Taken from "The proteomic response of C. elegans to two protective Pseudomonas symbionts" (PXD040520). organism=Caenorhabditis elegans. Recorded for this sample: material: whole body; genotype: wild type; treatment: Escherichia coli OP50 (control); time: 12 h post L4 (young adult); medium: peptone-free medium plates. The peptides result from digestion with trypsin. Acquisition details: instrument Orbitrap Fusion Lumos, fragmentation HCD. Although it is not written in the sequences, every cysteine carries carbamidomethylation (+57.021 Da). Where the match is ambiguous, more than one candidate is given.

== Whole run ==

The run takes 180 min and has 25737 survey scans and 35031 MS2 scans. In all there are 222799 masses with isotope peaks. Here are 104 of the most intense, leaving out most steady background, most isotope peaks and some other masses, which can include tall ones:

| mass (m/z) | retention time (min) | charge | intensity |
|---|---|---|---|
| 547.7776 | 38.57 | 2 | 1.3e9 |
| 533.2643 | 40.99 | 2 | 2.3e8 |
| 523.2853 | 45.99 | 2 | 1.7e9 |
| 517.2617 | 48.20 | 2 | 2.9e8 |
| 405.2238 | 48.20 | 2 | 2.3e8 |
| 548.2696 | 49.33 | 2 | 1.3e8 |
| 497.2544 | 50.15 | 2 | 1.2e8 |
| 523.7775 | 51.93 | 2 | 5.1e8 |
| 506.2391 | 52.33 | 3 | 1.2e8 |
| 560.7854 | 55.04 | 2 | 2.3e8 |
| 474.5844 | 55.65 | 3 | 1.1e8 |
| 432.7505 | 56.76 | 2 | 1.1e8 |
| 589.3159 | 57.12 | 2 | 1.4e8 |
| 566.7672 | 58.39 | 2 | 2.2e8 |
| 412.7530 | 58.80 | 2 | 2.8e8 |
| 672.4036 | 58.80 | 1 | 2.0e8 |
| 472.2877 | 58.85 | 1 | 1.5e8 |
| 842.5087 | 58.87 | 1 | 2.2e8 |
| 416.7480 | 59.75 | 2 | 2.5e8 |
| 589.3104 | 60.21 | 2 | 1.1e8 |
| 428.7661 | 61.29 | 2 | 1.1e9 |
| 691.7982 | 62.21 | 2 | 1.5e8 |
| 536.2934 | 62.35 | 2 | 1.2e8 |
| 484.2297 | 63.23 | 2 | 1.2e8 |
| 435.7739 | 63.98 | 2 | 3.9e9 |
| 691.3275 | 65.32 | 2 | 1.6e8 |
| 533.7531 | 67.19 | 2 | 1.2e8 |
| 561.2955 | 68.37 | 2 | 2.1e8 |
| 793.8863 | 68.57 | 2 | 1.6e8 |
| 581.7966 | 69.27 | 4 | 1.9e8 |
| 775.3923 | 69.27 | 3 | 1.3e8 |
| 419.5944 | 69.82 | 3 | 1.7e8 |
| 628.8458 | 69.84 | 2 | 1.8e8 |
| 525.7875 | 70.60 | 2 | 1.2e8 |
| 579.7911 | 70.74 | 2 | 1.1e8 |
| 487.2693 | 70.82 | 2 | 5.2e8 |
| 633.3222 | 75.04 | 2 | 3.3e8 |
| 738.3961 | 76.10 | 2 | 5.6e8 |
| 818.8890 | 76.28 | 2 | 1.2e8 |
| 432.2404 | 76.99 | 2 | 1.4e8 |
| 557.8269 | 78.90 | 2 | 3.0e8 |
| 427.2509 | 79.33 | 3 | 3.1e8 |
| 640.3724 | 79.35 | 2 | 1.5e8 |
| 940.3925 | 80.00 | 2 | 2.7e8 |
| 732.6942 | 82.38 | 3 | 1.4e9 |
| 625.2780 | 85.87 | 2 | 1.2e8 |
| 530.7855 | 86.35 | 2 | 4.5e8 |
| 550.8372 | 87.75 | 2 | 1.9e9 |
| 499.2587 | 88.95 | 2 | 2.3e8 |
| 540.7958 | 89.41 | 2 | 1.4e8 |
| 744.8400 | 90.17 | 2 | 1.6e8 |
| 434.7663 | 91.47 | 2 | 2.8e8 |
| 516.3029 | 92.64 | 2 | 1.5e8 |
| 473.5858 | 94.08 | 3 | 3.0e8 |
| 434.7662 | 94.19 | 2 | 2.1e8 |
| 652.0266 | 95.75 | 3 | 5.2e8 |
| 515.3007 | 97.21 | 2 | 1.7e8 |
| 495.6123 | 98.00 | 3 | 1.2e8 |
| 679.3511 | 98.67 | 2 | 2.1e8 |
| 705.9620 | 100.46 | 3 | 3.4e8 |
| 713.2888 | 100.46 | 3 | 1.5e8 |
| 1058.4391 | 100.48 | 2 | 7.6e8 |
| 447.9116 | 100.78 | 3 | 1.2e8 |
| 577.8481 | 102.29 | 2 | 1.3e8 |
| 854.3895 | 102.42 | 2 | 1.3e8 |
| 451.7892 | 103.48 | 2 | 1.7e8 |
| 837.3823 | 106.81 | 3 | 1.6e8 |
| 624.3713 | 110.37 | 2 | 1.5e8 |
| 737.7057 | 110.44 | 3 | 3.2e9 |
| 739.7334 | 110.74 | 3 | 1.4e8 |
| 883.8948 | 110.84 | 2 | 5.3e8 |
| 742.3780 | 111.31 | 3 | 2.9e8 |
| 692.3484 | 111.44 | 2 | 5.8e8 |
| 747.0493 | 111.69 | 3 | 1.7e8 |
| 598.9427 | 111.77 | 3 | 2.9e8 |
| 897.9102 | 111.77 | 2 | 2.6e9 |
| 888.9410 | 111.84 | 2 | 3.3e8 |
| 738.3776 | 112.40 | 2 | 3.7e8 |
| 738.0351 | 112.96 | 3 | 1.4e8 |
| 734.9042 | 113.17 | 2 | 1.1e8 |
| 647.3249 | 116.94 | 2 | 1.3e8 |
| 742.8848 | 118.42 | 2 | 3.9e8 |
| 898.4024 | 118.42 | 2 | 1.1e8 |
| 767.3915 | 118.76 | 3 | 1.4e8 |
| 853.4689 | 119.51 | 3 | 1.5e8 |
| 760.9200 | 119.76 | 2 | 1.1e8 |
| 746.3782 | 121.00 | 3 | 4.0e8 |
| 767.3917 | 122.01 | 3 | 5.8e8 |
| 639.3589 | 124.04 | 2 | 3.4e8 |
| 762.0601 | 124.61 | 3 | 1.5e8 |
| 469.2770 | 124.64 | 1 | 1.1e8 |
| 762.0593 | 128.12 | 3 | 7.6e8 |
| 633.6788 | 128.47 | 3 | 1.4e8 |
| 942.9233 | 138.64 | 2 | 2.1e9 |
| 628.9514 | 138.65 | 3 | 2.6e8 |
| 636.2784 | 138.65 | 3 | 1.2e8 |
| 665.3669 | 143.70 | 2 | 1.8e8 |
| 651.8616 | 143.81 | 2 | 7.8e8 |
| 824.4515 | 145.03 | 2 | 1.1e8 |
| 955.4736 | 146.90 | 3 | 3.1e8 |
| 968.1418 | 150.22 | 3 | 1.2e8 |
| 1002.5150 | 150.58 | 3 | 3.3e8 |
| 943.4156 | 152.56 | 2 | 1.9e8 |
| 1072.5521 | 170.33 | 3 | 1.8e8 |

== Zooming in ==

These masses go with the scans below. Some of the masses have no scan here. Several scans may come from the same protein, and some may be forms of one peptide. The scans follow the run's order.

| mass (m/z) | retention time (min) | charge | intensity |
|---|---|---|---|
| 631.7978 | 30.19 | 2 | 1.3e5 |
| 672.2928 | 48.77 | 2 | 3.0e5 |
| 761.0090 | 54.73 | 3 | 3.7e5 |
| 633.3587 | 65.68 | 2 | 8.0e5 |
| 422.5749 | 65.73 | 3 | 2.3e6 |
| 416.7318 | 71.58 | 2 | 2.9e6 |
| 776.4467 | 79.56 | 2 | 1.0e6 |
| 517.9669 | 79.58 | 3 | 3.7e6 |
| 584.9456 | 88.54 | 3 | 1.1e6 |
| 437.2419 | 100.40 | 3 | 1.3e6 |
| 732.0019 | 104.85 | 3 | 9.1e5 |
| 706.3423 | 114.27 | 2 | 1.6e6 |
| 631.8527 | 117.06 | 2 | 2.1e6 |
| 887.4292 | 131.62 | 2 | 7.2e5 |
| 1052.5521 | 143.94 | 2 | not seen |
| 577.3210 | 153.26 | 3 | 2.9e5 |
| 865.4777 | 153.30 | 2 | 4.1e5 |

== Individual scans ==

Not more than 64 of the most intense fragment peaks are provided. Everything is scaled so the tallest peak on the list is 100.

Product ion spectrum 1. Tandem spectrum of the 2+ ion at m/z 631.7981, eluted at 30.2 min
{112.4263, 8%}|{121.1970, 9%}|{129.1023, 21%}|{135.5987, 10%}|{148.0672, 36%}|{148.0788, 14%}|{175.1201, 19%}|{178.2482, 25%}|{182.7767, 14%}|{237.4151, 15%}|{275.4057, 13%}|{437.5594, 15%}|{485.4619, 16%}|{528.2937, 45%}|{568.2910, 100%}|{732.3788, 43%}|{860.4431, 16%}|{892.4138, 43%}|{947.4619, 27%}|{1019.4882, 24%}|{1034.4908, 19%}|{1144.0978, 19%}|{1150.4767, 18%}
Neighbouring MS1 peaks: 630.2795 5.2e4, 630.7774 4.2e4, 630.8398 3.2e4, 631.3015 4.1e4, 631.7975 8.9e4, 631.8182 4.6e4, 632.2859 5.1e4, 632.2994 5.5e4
Fragment matches: 175.1201 is y1 +R | 528.2937 is y4 +PQQ | 732.3788 is y6 +GF | 860.4431 is y7 +Q | 947.4619 is y8 +S | 1034.4908 is y9 +S
Best match: NNSSQGFPQQR, good
Source protein: Zasp-like motif domain-containing protein (pqn-22, H2KZA3)

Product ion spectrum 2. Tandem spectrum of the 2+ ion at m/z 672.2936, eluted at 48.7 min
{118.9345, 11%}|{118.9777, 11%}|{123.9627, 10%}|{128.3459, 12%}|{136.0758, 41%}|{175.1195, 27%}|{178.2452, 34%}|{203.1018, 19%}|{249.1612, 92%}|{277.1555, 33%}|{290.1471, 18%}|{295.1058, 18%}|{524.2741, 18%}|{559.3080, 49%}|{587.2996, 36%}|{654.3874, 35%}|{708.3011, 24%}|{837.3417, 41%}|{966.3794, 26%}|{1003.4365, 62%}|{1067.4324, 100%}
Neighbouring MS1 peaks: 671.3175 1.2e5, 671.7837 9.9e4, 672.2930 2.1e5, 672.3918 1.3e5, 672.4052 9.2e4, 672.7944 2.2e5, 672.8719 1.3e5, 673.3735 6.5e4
Fragment matches: 175.1195 is y1 +R | 290.1471 is y2 +D | 708.3011 is y6 | 837.3417 is y7 +E | 966.3794 is y8 +E | 1067.4324 is y9 +T | 277.1555 is b2 +YL | 1003.4365 is y9-CH4SO | 249.1612 is a2 | 136.0758 is Imm-Y
Best match: YLTEEEM[+15.9949]AADR, firm
Source protein: Emerin homolog 1 (emr-1, O01971)

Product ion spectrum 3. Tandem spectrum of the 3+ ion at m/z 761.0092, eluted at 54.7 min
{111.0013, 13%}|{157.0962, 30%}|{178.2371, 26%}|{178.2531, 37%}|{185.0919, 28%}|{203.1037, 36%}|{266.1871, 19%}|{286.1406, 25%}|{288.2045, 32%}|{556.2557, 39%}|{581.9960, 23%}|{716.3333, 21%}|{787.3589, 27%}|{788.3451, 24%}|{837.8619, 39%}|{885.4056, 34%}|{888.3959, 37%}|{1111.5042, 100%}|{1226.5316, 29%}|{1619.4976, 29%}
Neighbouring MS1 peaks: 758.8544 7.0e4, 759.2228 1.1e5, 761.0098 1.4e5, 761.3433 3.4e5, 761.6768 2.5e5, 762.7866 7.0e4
Fragment matches: 288.2045 is y2 +IR | 885.4056 is y7 | 1111.5042 is y9 +PE | 556.2557 is y9++ | 1226.5316 is y10 +D | 787.3589 is y13++ +TVM[+15.9949] | 837.8619 is y14++ +T | 888.3959 is y15++ +T | 203.1037 is b2 +TT | 185.0919 is b2-H2O | 286.1406 is b3-H2O
Best match: TTTTTTTTVM[+15.9949]DPESHEDEIR, good
Source protein: Uncharacterized protein (CELE_W06A7.2, Q23186)

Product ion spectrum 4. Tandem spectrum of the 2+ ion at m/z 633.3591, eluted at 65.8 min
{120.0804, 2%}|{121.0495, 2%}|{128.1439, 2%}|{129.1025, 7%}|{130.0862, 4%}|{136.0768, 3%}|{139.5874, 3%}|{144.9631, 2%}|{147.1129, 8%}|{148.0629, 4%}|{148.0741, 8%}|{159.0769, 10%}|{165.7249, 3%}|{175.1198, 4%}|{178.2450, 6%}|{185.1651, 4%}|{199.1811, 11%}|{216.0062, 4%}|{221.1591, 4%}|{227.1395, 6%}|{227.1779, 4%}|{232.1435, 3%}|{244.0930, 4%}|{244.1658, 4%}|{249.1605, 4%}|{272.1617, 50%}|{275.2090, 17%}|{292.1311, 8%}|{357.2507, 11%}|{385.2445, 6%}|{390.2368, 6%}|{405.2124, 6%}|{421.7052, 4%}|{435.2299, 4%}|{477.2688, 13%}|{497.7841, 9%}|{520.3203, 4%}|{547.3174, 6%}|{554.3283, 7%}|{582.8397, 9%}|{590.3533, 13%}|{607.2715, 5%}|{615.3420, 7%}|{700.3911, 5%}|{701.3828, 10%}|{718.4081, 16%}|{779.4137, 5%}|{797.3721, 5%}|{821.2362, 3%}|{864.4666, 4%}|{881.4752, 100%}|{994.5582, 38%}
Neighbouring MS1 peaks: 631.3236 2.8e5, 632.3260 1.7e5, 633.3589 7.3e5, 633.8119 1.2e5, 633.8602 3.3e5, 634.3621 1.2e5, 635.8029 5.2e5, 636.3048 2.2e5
Fragment matches: 147.1129 is y1 +K | 275.2090 is y2 +K | 390.2368 is y3 +D | 477.2688 is y4 +S | 590.3533 is y5 +I | 718.4081 is y6 +Q | 881.4752 is y7 +Y | 994.5582 is y8 +I | 497.7841 is y8++ | 554.3283 is y9++ +L | 582.8397 is y10++ +G | 159.0769 is b2 +TG | 272.1617 is b3 +L | 385.2445 is b4 +I | 129.1025 is y1-H2O | 130.0862 is y1-NH3 | 701.3828 is y6-NH3 | 244.1658 is a3 | 357.2507 is a4 | 199.1811 is internal-LI-CO | 227.1779 is internal-LI | 292.1311 is internal-YQ | 405.2124 is internal-IYQ | 136.0768 is Imm-Y
Best match: TGLIYQISDKK, firm
Source protein: Apyrase apy-1 (apy-1, Q19202)

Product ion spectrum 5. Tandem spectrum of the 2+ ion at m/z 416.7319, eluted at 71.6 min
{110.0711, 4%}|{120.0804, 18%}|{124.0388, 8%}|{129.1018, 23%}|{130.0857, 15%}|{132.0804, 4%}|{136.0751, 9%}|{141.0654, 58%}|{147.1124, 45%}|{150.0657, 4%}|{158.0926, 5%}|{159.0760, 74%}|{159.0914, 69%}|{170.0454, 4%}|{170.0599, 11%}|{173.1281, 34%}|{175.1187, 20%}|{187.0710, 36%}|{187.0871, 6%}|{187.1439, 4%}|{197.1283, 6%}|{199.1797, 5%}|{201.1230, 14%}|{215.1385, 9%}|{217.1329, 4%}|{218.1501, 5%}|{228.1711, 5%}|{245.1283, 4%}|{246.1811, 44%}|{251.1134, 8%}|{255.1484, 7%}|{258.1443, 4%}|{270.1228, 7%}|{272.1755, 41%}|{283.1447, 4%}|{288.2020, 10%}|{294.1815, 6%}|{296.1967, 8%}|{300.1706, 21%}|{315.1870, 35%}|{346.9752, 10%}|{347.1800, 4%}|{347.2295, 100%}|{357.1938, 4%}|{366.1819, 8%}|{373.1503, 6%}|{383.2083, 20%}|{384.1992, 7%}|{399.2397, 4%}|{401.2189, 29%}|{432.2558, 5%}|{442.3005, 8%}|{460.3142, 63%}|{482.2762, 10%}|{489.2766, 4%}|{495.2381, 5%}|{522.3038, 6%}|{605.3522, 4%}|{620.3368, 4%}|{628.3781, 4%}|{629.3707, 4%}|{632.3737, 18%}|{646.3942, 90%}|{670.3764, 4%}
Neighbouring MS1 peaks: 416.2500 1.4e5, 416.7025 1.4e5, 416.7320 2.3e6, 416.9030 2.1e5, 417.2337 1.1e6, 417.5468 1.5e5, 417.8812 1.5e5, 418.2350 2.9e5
Fragment matches: 147.1124 is y1 +K | 246.1811 is y2 +V | 347.2295 is y3 +T | 460.3142 is y4 +I | 646.3942 is y5 +W | 187.0710 is b2 +GE | 373.1503 is b3 +W | 129.1018 is y1-H2O | 130.0857 is y1-NH3 | 228.1711 is y2-H2O | 442.3005 is y4-H2O | 628.3781 is y5-H2O | 629.3707 is y5-NH3 | 315.1870 is y5-NH3++ | 159.0760 is a2 | 173.1281 is internal-TV-CO | 187.1439 is internal-IT-CO | 197.1283 is internal-IT-H2O | 201.1230 is internal-TV | 215.1385 is internal-IT | 272.1755 is internal-WI-CO | 300.1706 is internal-WI | 383.2083 is internal-WIT-H2O | 401.2189 is internal-WIT | 159.0914 is Imm-W
Best match: GEWITVK, good
Source protein: Apyrase apy-1 (apy-1, Q19202)

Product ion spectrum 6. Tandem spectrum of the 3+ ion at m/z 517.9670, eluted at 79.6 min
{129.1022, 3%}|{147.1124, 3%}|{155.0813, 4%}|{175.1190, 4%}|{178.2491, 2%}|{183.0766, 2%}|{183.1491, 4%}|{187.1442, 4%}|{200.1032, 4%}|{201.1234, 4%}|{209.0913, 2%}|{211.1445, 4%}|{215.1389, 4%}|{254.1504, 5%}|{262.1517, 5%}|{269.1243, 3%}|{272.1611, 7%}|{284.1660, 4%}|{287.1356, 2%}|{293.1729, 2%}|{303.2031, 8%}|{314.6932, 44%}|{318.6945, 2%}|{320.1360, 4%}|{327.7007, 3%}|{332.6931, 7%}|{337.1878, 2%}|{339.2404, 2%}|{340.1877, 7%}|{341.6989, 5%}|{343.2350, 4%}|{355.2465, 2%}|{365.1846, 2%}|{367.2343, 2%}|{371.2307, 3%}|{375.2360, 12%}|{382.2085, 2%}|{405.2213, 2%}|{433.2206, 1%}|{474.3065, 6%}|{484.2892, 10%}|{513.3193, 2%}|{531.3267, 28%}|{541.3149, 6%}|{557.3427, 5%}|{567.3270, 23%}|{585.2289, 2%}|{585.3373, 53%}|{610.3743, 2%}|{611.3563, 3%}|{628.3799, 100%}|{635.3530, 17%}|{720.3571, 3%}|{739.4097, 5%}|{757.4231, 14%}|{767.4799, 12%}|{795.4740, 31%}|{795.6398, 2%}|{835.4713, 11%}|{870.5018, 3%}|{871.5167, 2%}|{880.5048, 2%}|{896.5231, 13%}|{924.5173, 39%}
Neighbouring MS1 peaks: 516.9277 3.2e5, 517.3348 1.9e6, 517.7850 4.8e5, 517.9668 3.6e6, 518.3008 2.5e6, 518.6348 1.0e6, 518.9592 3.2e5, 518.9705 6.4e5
Fragment matches: 175.1190 is y1 +R | 262.1517 is y2 +S | 375.2360 is y3 +I | 474.3065 is y4 +V | 531.3267 is y5 +G | 628.3799 is y6 +P | 314.6932 is y6++ | 757.4231 is y7 +E | 870.5018 is y8 +L | 355.2465 is b3 +RVV | 484.2892 is b4 +E | 585.3373 is b5 +T | 293.1729 is b5++ | 341.6989 is b6++ +P | 795.4740 is b7 +L | 924.5173 is b8 +E | 513.3193 is y5-H2O | 610.3743 is y6-H2O | 611.3563 is y6-NH3 | 739.4097 is y7-H2O | 567.3270 is b5-H2O | 284.1660 is b5-H2O++ | 332.6931 is b6-H2O++ | 557.3427 is a5 | 767.4799 is a7 | 896.5231 is a8 | 155.0813 is internal-PG | 183.1491 is internal-PL-CO | 201.1234 is internal-IS | 211.1445 is internal-PL | 254.1504 is internal-PGV | 340.1877 is internal-PLE | 367.2343 is internal-PGVI
Best match: RVVETPLEPGVISR, firm
Source protein: Zasp-like motif domain-containing protein (pqn-22, H2KZA3)

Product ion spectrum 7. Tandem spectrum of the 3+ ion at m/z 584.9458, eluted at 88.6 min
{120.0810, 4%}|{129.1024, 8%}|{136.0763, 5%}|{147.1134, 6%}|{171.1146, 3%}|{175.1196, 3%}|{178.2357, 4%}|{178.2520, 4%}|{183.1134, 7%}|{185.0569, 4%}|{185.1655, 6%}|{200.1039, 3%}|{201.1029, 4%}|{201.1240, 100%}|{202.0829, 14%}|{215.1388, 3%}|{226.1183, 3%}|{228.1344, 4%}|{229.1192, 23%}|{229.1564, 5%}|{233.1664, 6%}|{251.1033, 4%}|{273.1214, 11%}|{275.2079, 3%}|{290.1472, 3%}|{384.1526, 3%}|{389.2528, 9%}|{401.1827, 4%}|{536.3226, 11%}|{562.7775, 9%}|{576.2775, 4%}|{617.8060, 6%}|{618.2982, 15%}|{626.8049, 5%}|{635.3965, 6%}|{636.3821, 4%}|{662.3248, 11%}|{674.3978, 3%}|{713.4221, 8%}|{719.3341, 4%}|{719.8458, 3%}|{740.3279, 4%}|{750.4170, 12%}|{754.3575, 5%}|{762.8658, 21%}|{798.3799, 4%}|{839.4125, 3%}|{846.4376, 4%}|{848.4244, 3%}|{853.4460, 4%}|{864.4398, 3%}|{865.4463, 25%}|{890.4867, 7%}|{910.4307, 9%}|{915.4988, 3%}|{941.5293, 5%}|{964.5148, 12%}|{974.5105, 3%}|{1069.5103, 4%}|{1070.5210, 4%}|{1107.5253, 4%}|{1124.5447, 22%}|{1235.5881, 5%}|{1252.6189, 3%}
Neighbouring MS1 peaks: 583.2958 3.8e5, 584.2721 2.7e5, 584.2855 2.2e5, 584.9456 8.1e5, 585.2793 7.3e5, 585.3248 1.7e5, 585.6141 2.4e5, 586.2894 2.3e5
Fragment matches: 147.1134 is y1 +K | 275.2079 is y2 +K | 389.2528 is y3 +N | 536.3226 is y4 +F | 635.3965 is y5 +V | 750.4170 is y6 +D | 865.4463 is y7 +D | 964.5148 is y8 +V | 1124.5447 is y9 +C | 562.7775 is y9++ | 626.8049 is y10++ +Q | 662.3248 is y11++ +A | 762.8658 is y13++ +SN | 229.1192 is b2 +DL | 129.1024 is y1-H2O | 848.4244 is y7-NH3 | 1107.5253 is y9-NH3 | 1235.5881 is y10-NH3 | 617.8060 is y10-H2O++ | 618.2982 is y10-NH3++ | 754.3575 is y13-NH3++ | 201.1240 is a2 | 200.1039 is internal-AQ | 202.0829 is internal-SN | 273.1214 is internal-SNA | 401.1827 is internal-SNAQ | 120.0810 is Imm-F
Best match: DLSNAQCVDDVFNKK, firm
Source protein: Zasp-like motif domain-containing protein (pqn-22, H2KZA3)

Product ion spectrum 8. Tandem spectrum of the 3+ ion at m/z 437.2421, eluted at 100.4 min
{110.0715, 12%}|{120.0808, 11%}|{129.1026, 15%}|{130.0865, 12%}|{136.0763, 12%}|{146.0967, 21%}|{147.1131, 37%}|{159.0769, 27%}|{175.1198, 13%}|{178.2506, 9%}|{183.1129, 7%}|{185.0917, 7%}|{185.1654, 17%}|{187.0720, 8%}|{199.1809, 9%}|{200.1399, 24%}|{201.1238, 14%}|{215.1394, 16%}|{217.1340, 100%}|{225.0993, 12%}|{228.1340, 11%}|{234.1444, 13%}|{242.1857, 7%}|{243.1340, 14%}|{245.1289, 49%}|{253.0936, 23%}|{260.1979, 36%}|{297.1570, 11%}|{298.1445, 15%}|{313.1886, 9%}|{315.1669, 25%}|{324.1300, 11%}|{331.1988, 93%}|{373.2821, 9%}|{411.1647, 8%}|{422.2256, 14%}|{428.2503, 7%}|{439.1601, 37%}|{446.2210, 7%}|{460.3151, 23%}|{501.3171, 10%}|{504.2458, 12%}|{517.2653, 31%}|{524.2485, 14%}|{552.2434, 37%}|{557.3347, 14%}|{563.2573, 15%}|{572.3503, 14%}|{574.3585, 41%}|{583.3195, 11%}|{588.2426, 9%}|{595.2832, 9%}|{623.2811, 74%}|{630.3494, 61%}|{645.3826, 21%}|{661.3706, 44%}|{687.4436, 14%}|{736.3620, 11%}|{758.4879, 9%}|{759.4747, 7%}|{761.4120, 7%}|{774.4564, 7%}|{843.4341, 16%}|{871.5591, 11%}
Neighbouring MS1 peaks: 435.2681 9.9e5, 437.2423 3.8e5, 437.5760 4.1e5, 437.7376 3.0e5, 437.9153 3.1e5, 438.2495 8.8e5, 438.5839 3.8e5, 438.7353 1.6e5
Fragment matches: 147.1131 is y1 +K | 260.1979 is y2 +I | 373.2821 is y3 +L | 460.3151 is y4 +S | 574.3585 is y5 +N | 687.4436 is y6 +I | 871.5591 is y8 +LA | 187.0720 is b2 +DA | 439.1601 is b4 +DH | 552.2434 is b5 +L | 623.2811 is b6 +A | 736.3620 is b7 +I | 129.1026 is y1-H2O | 130.0865 is y1-NH3 | 242.1857 is y2-H2O | 557.3347 is y5-NH3 | 159.0769 is a2 | 411.1647 is a4 | 524.2485 is a5 | 595.2832 is a6 | 297.1570 is internal-INS-H2O | 315.1669 is internal-INS | 324.1300 is internal-ADH | 428.2503 is internal-INSL | 110.0715 is Imm-H
Best match: DADHLAINSLIK, firm
Source protein: Ubiquitin thioesterase otubain-like (otub-1, Q9XVR6)

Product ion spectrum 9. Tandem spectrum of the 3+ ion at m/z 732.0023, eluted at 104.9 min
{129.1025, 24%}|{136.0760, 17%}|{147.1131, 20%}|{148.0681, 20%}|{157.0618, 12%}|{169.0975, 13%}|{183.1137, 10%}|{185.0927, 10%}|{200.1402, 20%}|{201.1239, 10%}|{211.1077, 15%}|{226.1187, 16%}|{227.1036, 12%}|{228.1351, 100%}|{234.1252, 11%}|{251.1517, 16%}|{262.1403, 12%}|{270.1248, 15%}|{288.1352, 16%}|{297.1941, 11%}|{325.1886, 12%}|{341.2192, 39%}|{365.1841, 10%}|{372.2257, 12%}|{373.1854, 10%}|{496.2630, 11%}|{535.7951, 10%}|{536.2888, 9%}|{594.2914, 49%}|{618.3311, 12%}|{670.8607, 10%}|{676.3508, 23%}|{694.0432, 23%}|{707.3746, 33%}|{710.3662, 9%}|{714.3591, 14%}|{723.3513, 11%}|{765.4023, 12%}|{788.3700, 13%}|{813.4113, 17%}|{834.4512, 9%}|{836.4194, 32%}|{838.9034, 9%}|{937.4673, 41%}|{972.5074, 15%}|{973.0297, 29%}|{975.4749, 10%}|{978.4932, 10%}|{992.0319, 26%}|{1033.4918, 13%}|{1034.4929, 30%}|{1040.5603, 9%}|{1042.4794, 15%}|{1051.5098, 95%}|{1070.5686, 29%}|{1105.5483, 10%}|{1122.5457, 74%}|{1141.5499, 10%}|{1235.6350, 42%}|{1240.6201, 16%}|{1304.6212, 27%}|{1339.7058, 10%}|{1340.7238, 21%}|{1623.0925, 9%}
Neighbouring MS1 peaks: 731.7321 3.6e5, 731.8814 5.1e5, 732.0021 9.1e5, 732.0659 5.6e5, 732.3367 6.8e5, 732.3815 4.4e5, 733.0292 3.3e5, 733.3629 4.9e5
Fragment matches: 147.1131 is y1 +K | 676.3508 is y5 | 813.4113 is y6 +H | 1042.4794 is y8 +ND | 1141.5499 is y9 +V | 1304.6212 is y10 +Y | 788.3700 is y13++ +DGV | 129.1025 is y1-H2O | 1240.6201 is y10-CH4SO | 288.1352 is a2 | 136.0760 is Imm-Y
Best match: EWTTTDGVYVNDHPM[+15.9949]WVK, good
Source protein: Apyrase apy-1 (apy-1, Q19202)

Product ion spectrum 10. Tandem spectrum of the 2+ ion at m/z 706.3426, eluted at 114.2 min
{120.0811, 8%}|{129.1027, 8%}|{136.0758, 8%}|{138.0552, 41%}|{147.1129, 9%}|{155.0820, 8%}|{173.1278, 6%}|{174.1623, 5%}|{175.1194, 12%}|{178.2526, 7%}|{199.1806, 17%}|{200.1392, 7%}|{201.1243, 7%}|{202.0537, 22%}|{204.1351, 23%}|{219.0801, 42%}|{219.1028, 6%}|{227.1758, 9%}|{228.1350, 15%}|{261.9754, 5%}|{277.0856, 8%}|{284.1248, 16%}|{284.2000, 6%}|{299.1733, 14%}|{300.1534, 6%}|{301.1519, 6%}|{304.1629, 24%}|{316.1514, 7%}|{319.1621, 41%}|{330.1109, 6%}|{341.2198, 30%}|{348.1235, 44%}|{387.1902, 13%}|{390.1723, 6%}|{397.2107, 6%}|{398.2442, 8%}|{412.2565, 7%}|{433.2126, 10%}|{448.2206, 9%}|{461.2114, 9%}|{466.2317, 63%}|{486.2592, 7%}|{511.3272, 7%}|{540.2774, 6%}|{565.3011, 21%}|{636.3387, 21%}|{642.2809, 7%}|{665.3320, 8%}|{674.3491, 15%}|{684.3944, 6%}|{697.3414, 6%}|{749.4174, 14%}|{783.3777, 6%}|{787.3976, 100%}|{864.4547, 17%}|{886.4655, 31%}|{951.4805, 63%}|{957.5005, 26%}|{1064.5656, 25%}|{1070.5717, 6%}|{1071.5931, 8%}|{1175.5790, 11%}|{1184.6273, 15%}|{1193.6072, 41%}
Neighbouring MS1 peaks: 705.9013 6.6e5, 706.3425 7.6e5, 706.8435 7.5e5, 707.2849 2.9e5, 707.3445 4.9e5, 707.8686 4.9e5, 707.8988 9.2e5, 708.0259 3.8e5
Fragment matches: 147.1129 is y1 +K | 204.1351 is y2 +G | 319.1621 is y3 +N[+0.9840] | 466.2317 is y4 +F | 565.3011 is y5 +V | 636.3387 is y6 +A | 749.4174 is y7 +L | 864.4547 is y8 +D | 951.4805 is y9 +S | 1064.5656 is y10 +L | 1193.6072 is y11 +E | 219.0801 is b2 +AM[+15.9949] | 348.1235 is b3 +E | 461.2114 is b4 +L | 129.1027 is y1-H2O | 301.1519 is y3-H2O | 448.2206 is y4-H2O | 155.0820 is b2-CH4SO | 284.1248 is b3-CH4SO | 330.1109 is b3-H2O | 397.2107 is b4-CH4SO | 433.2126 is a4 | 674.3491 is prec-CH4SO++ | 697.3414 is prec-H2O++ | 173.1278 is internal-LS-CO | 201.1243 is internal-LS | 277.0856 is internal-M[+15.9949]E | 284.2000 is internal-LAV | 316.1514 is internal-LSD | 387.1902 is internal-SDLA | 390.1723 is internal-M[+15.9949]EL | 120.0811 is Imm-F
Best match: AM[+15.9949]ELSDLAVFN[+0.9840]GK, firm
Source protein: Apyrase apy-1 (apy-1, Q19202)

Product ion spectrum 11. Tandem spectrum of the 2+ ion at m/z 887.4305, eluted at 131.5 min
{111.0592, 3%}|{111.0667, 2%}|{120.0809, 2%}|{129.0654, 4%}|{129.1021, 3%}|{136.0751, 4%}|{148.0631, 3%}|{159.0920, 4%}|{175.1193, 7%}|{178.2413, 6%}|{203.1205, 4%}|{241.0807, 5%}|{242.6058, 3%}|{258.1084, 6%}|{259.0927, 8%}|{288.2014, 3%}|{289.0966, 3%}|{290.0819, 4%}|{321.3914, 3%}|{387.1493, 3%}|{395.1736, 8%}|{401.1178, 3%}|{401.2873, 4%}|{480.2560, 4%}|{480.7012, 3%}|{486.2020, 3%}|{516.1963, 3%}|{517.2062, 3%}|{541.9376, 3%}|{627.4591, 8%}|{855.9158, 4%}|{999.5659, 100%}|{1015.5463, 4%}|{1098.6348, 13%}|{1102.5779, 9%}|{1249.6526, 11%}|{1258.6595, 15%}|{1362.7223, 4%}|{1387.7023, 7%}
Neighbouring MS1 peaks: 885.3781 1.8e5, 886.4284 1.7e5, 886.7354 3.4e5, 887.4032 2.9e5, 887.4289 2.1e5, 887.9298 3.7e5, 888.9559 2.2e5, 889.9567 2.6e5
Fragment matches: 175.1193 is y1 +R | 288.2014 is y2 +L | 401.2873 is y3 +L | 627.4591 is y5 +LL | 999.5659 is y8 +PCD | 1098.6348 is y9 +V | 1258.6595 is y10 +C | 1387.7023 is y11 +E | 129.0654 is b2 +GA | 258.1084 is b3 +E | 387.1493 is b4 +E | 516.1963 is b5 +E | 241.0807 is internal-EE-H2O | 259.0927 is internal-EE | 290.0819 is internal-EC | 486.2020 is internal-ECVP
Best match: GAEEECVPCDLLLLR, firm
Source protein: Probable manganese-transporting ATPase catp-8 (catp-8, P90747)

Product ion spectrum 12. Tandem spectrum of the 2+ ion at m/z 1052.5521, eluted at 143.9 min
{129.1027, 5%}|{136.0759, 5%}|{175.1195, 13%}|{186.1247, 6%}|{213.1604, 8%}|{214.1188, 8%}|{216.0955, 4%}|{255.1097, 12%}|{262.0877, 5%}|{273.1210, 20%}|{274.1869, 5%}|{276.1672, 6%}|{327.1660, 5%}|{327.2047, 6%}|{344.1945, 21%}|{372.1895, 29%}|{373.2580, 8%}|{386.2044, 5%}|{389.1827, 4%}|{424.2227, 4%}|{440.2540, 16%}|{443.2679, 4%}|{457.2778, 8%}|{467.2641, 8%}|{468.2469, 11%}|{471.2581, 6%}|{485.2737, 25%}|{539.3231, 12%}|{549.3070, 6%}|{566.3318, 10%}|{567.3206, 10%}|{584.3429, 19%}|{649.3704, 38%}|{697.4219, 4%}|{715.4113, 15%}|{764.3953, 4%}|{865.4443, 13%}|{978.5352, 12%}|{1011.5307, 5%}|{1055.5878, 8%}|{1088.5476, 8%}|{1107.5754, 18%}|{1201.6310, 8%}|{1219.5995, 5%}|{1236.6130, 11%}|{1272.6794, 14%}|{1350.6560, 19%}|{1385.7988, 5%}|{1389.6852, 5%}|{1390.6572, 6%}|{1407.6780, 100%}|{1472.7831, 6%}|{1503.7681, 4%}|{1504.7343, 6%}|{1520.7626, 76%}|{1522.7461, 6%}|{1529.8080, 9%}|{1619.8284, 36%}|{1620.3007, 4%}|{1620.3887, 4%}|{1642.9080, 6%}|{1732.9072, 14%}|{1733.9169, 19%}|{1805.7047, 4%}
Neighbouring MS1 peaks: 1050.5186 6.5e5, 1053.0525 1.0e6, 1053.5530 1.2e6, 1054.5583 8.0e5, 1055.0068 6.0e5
Fragment matches: 175.1195 is y1 +R | 274.1869 is y2 +V | 373.2580 is y3 +V | 649.3704 is y5 +FE | 764.3953 is y6 +D | 865.4443 is y7 +T | 978.5352 is y8 +L | 1107.5754 is y9 +E | 1236.6130 is y10 +E | 1350.6560 is y11 +N | 1407.6780 is y12 +G | 1520.7626 is y13 +I | 1619.8284 is y14 +V | 1732.9072 is y15 +L | 273.1210 is b3 +GTN | 372.1895 is b4 +V | 485.2737 is b5 +L | 584.3429 is b6 +V | 697.4219 is b7 +I | 1219.5995 is y10-NH3 | 1390.6572 is y12-NH3 | 255.1097 is b3-H2O | 467.2641 is b5-H2O | 468.2469 is b5-NH3 | 566.3318 is b6-H2O | 567.3206 is b6-NH3 | 344.1945 is a4 | 457.2778 is a5 | 186.1247 is internal-NV-CO | 213.1604 is internal-VL | 214.1188 is internal-NV | 327.2047 is internal-NVL | 1733.9169 is y15 iso1
Best match: GTNVLVIGNEELTDFEVVR, firm
Source protein: Apyrase apy-1 (apy-1, Q19202)

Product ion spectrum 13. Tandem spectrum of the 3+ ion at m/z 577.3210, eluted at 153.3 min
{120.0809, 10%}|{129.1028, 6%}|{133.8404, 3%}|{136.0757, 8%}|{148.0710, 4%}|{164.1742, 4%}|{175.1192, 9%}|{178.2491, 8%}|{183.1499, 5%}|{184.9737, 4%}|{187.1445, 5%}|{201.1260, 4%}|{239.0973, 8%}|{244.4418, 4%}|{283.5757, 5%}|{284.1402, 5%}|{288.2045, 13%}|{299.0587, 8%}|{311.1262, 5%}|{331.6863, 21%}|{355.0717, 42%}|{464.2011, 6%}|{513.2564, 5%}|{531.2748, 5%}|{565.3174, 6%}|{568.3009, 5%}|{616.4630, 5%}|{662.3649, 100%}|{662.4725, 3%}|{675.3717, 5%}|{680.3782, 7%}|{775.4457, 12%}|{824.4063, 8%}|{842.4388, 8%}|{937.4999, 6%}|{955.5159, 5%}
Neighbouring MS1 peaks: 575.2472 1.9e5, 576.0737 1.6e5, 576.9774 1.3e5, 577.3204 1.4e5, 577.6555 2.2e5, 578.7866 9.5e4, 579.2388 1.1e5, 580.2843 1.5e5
Fragment matches: 175.1192 is y1 +R | 288.2045 is y2 +L | 565.3174 is y4 +YN | 662.3649 is y5 +P | 331.6863 is y5++ | 775.4457 is y6 +I | 842.4388 is b8 | 955.5159 is b9 +I | 824.4063 is b8-H2O | 937.4999 is b9-H2O | 129.1028 is a2 | 136.0757 is Imm-Y
Best match: GVDQLVETIIPYNLR, good
Source protein: Probable manganese-transporting ATPase catp-8 (catp-8, P90747)

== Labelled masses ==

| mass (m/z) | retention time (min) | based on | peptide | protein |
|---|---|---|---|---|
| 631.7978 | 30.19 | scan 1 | NNSSQGFPQQR | pqn-22 |
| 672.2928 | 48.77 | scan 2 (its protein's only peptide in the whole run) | YLTEEEM[+15.9949]AADR | emr-1 (rests on one peptide) |
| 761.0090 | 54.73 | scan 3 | TTTTTTTTVM[+15.9949]DPESHEDEIR | Uncharacterized protein (Q23186) |
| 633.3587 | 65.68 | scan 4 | TGLIYQISDKK | apy-1 |
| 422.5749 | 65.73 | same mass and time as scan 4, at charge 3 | TGLIYQISDKK | apy-1 |
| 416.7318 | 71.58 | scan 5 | GEWITVK | apy-1 |
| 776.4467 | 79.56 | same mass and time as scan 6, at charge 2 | RVVETPLEPGVISR | pqn-22 |
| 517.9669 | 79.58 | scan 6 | RVVETPLEPGVISR | pqn-22 |
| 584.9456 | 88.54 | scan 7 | DLSNAQCVDDVFNKK | pqn-22 |
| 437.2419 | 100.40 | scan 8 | DADHLAINSLIK | otub-1 |
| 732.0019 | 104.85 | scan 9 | EWTTTDGVYVNDHPM[+15.9949]WVK | apy-1 |
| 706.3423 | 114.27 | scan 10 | AM[+15.9949]ELSDLAVFN[+0.9840]GK | apy-1 |
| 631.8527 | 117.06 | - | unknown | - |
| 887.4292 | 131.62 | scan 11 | GAEEECVPCDLLLLR | catp-8 |
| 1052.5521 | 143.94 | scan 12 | GTNVLVIGNEELTDFEVVR | apy-1 |
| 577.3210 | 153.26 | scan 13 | GVDQLVETIIPYNLR | catp-8 |
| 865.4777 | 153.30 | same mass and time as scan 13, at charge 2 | GVDQLVETIIPYNLR | catp-8 |

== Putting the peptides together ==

- Scans 1, 6 and 7: 3 peptides of Zasp-like motif domain-containing protein (pqn-22, H2KZA3). These scans cover residues 985-995, 1062-1076 and 1132-1145 of its 1165 residues.
- Scans 4, 5, 9, 10 and 12: 5 peptides of Apyrase apy-1 (apy-1, Q19202). These scans cover residues 115-127, 135-145, 165-171, 183-200 and 267-285 of its 355 residues.
- Scans 11 and 13: 2 peptides of Probable manganese-transporting ATPase catp-8 (catp-8, P90747). These scans cover residues 2-16 and 277-291 of its 1178 residues.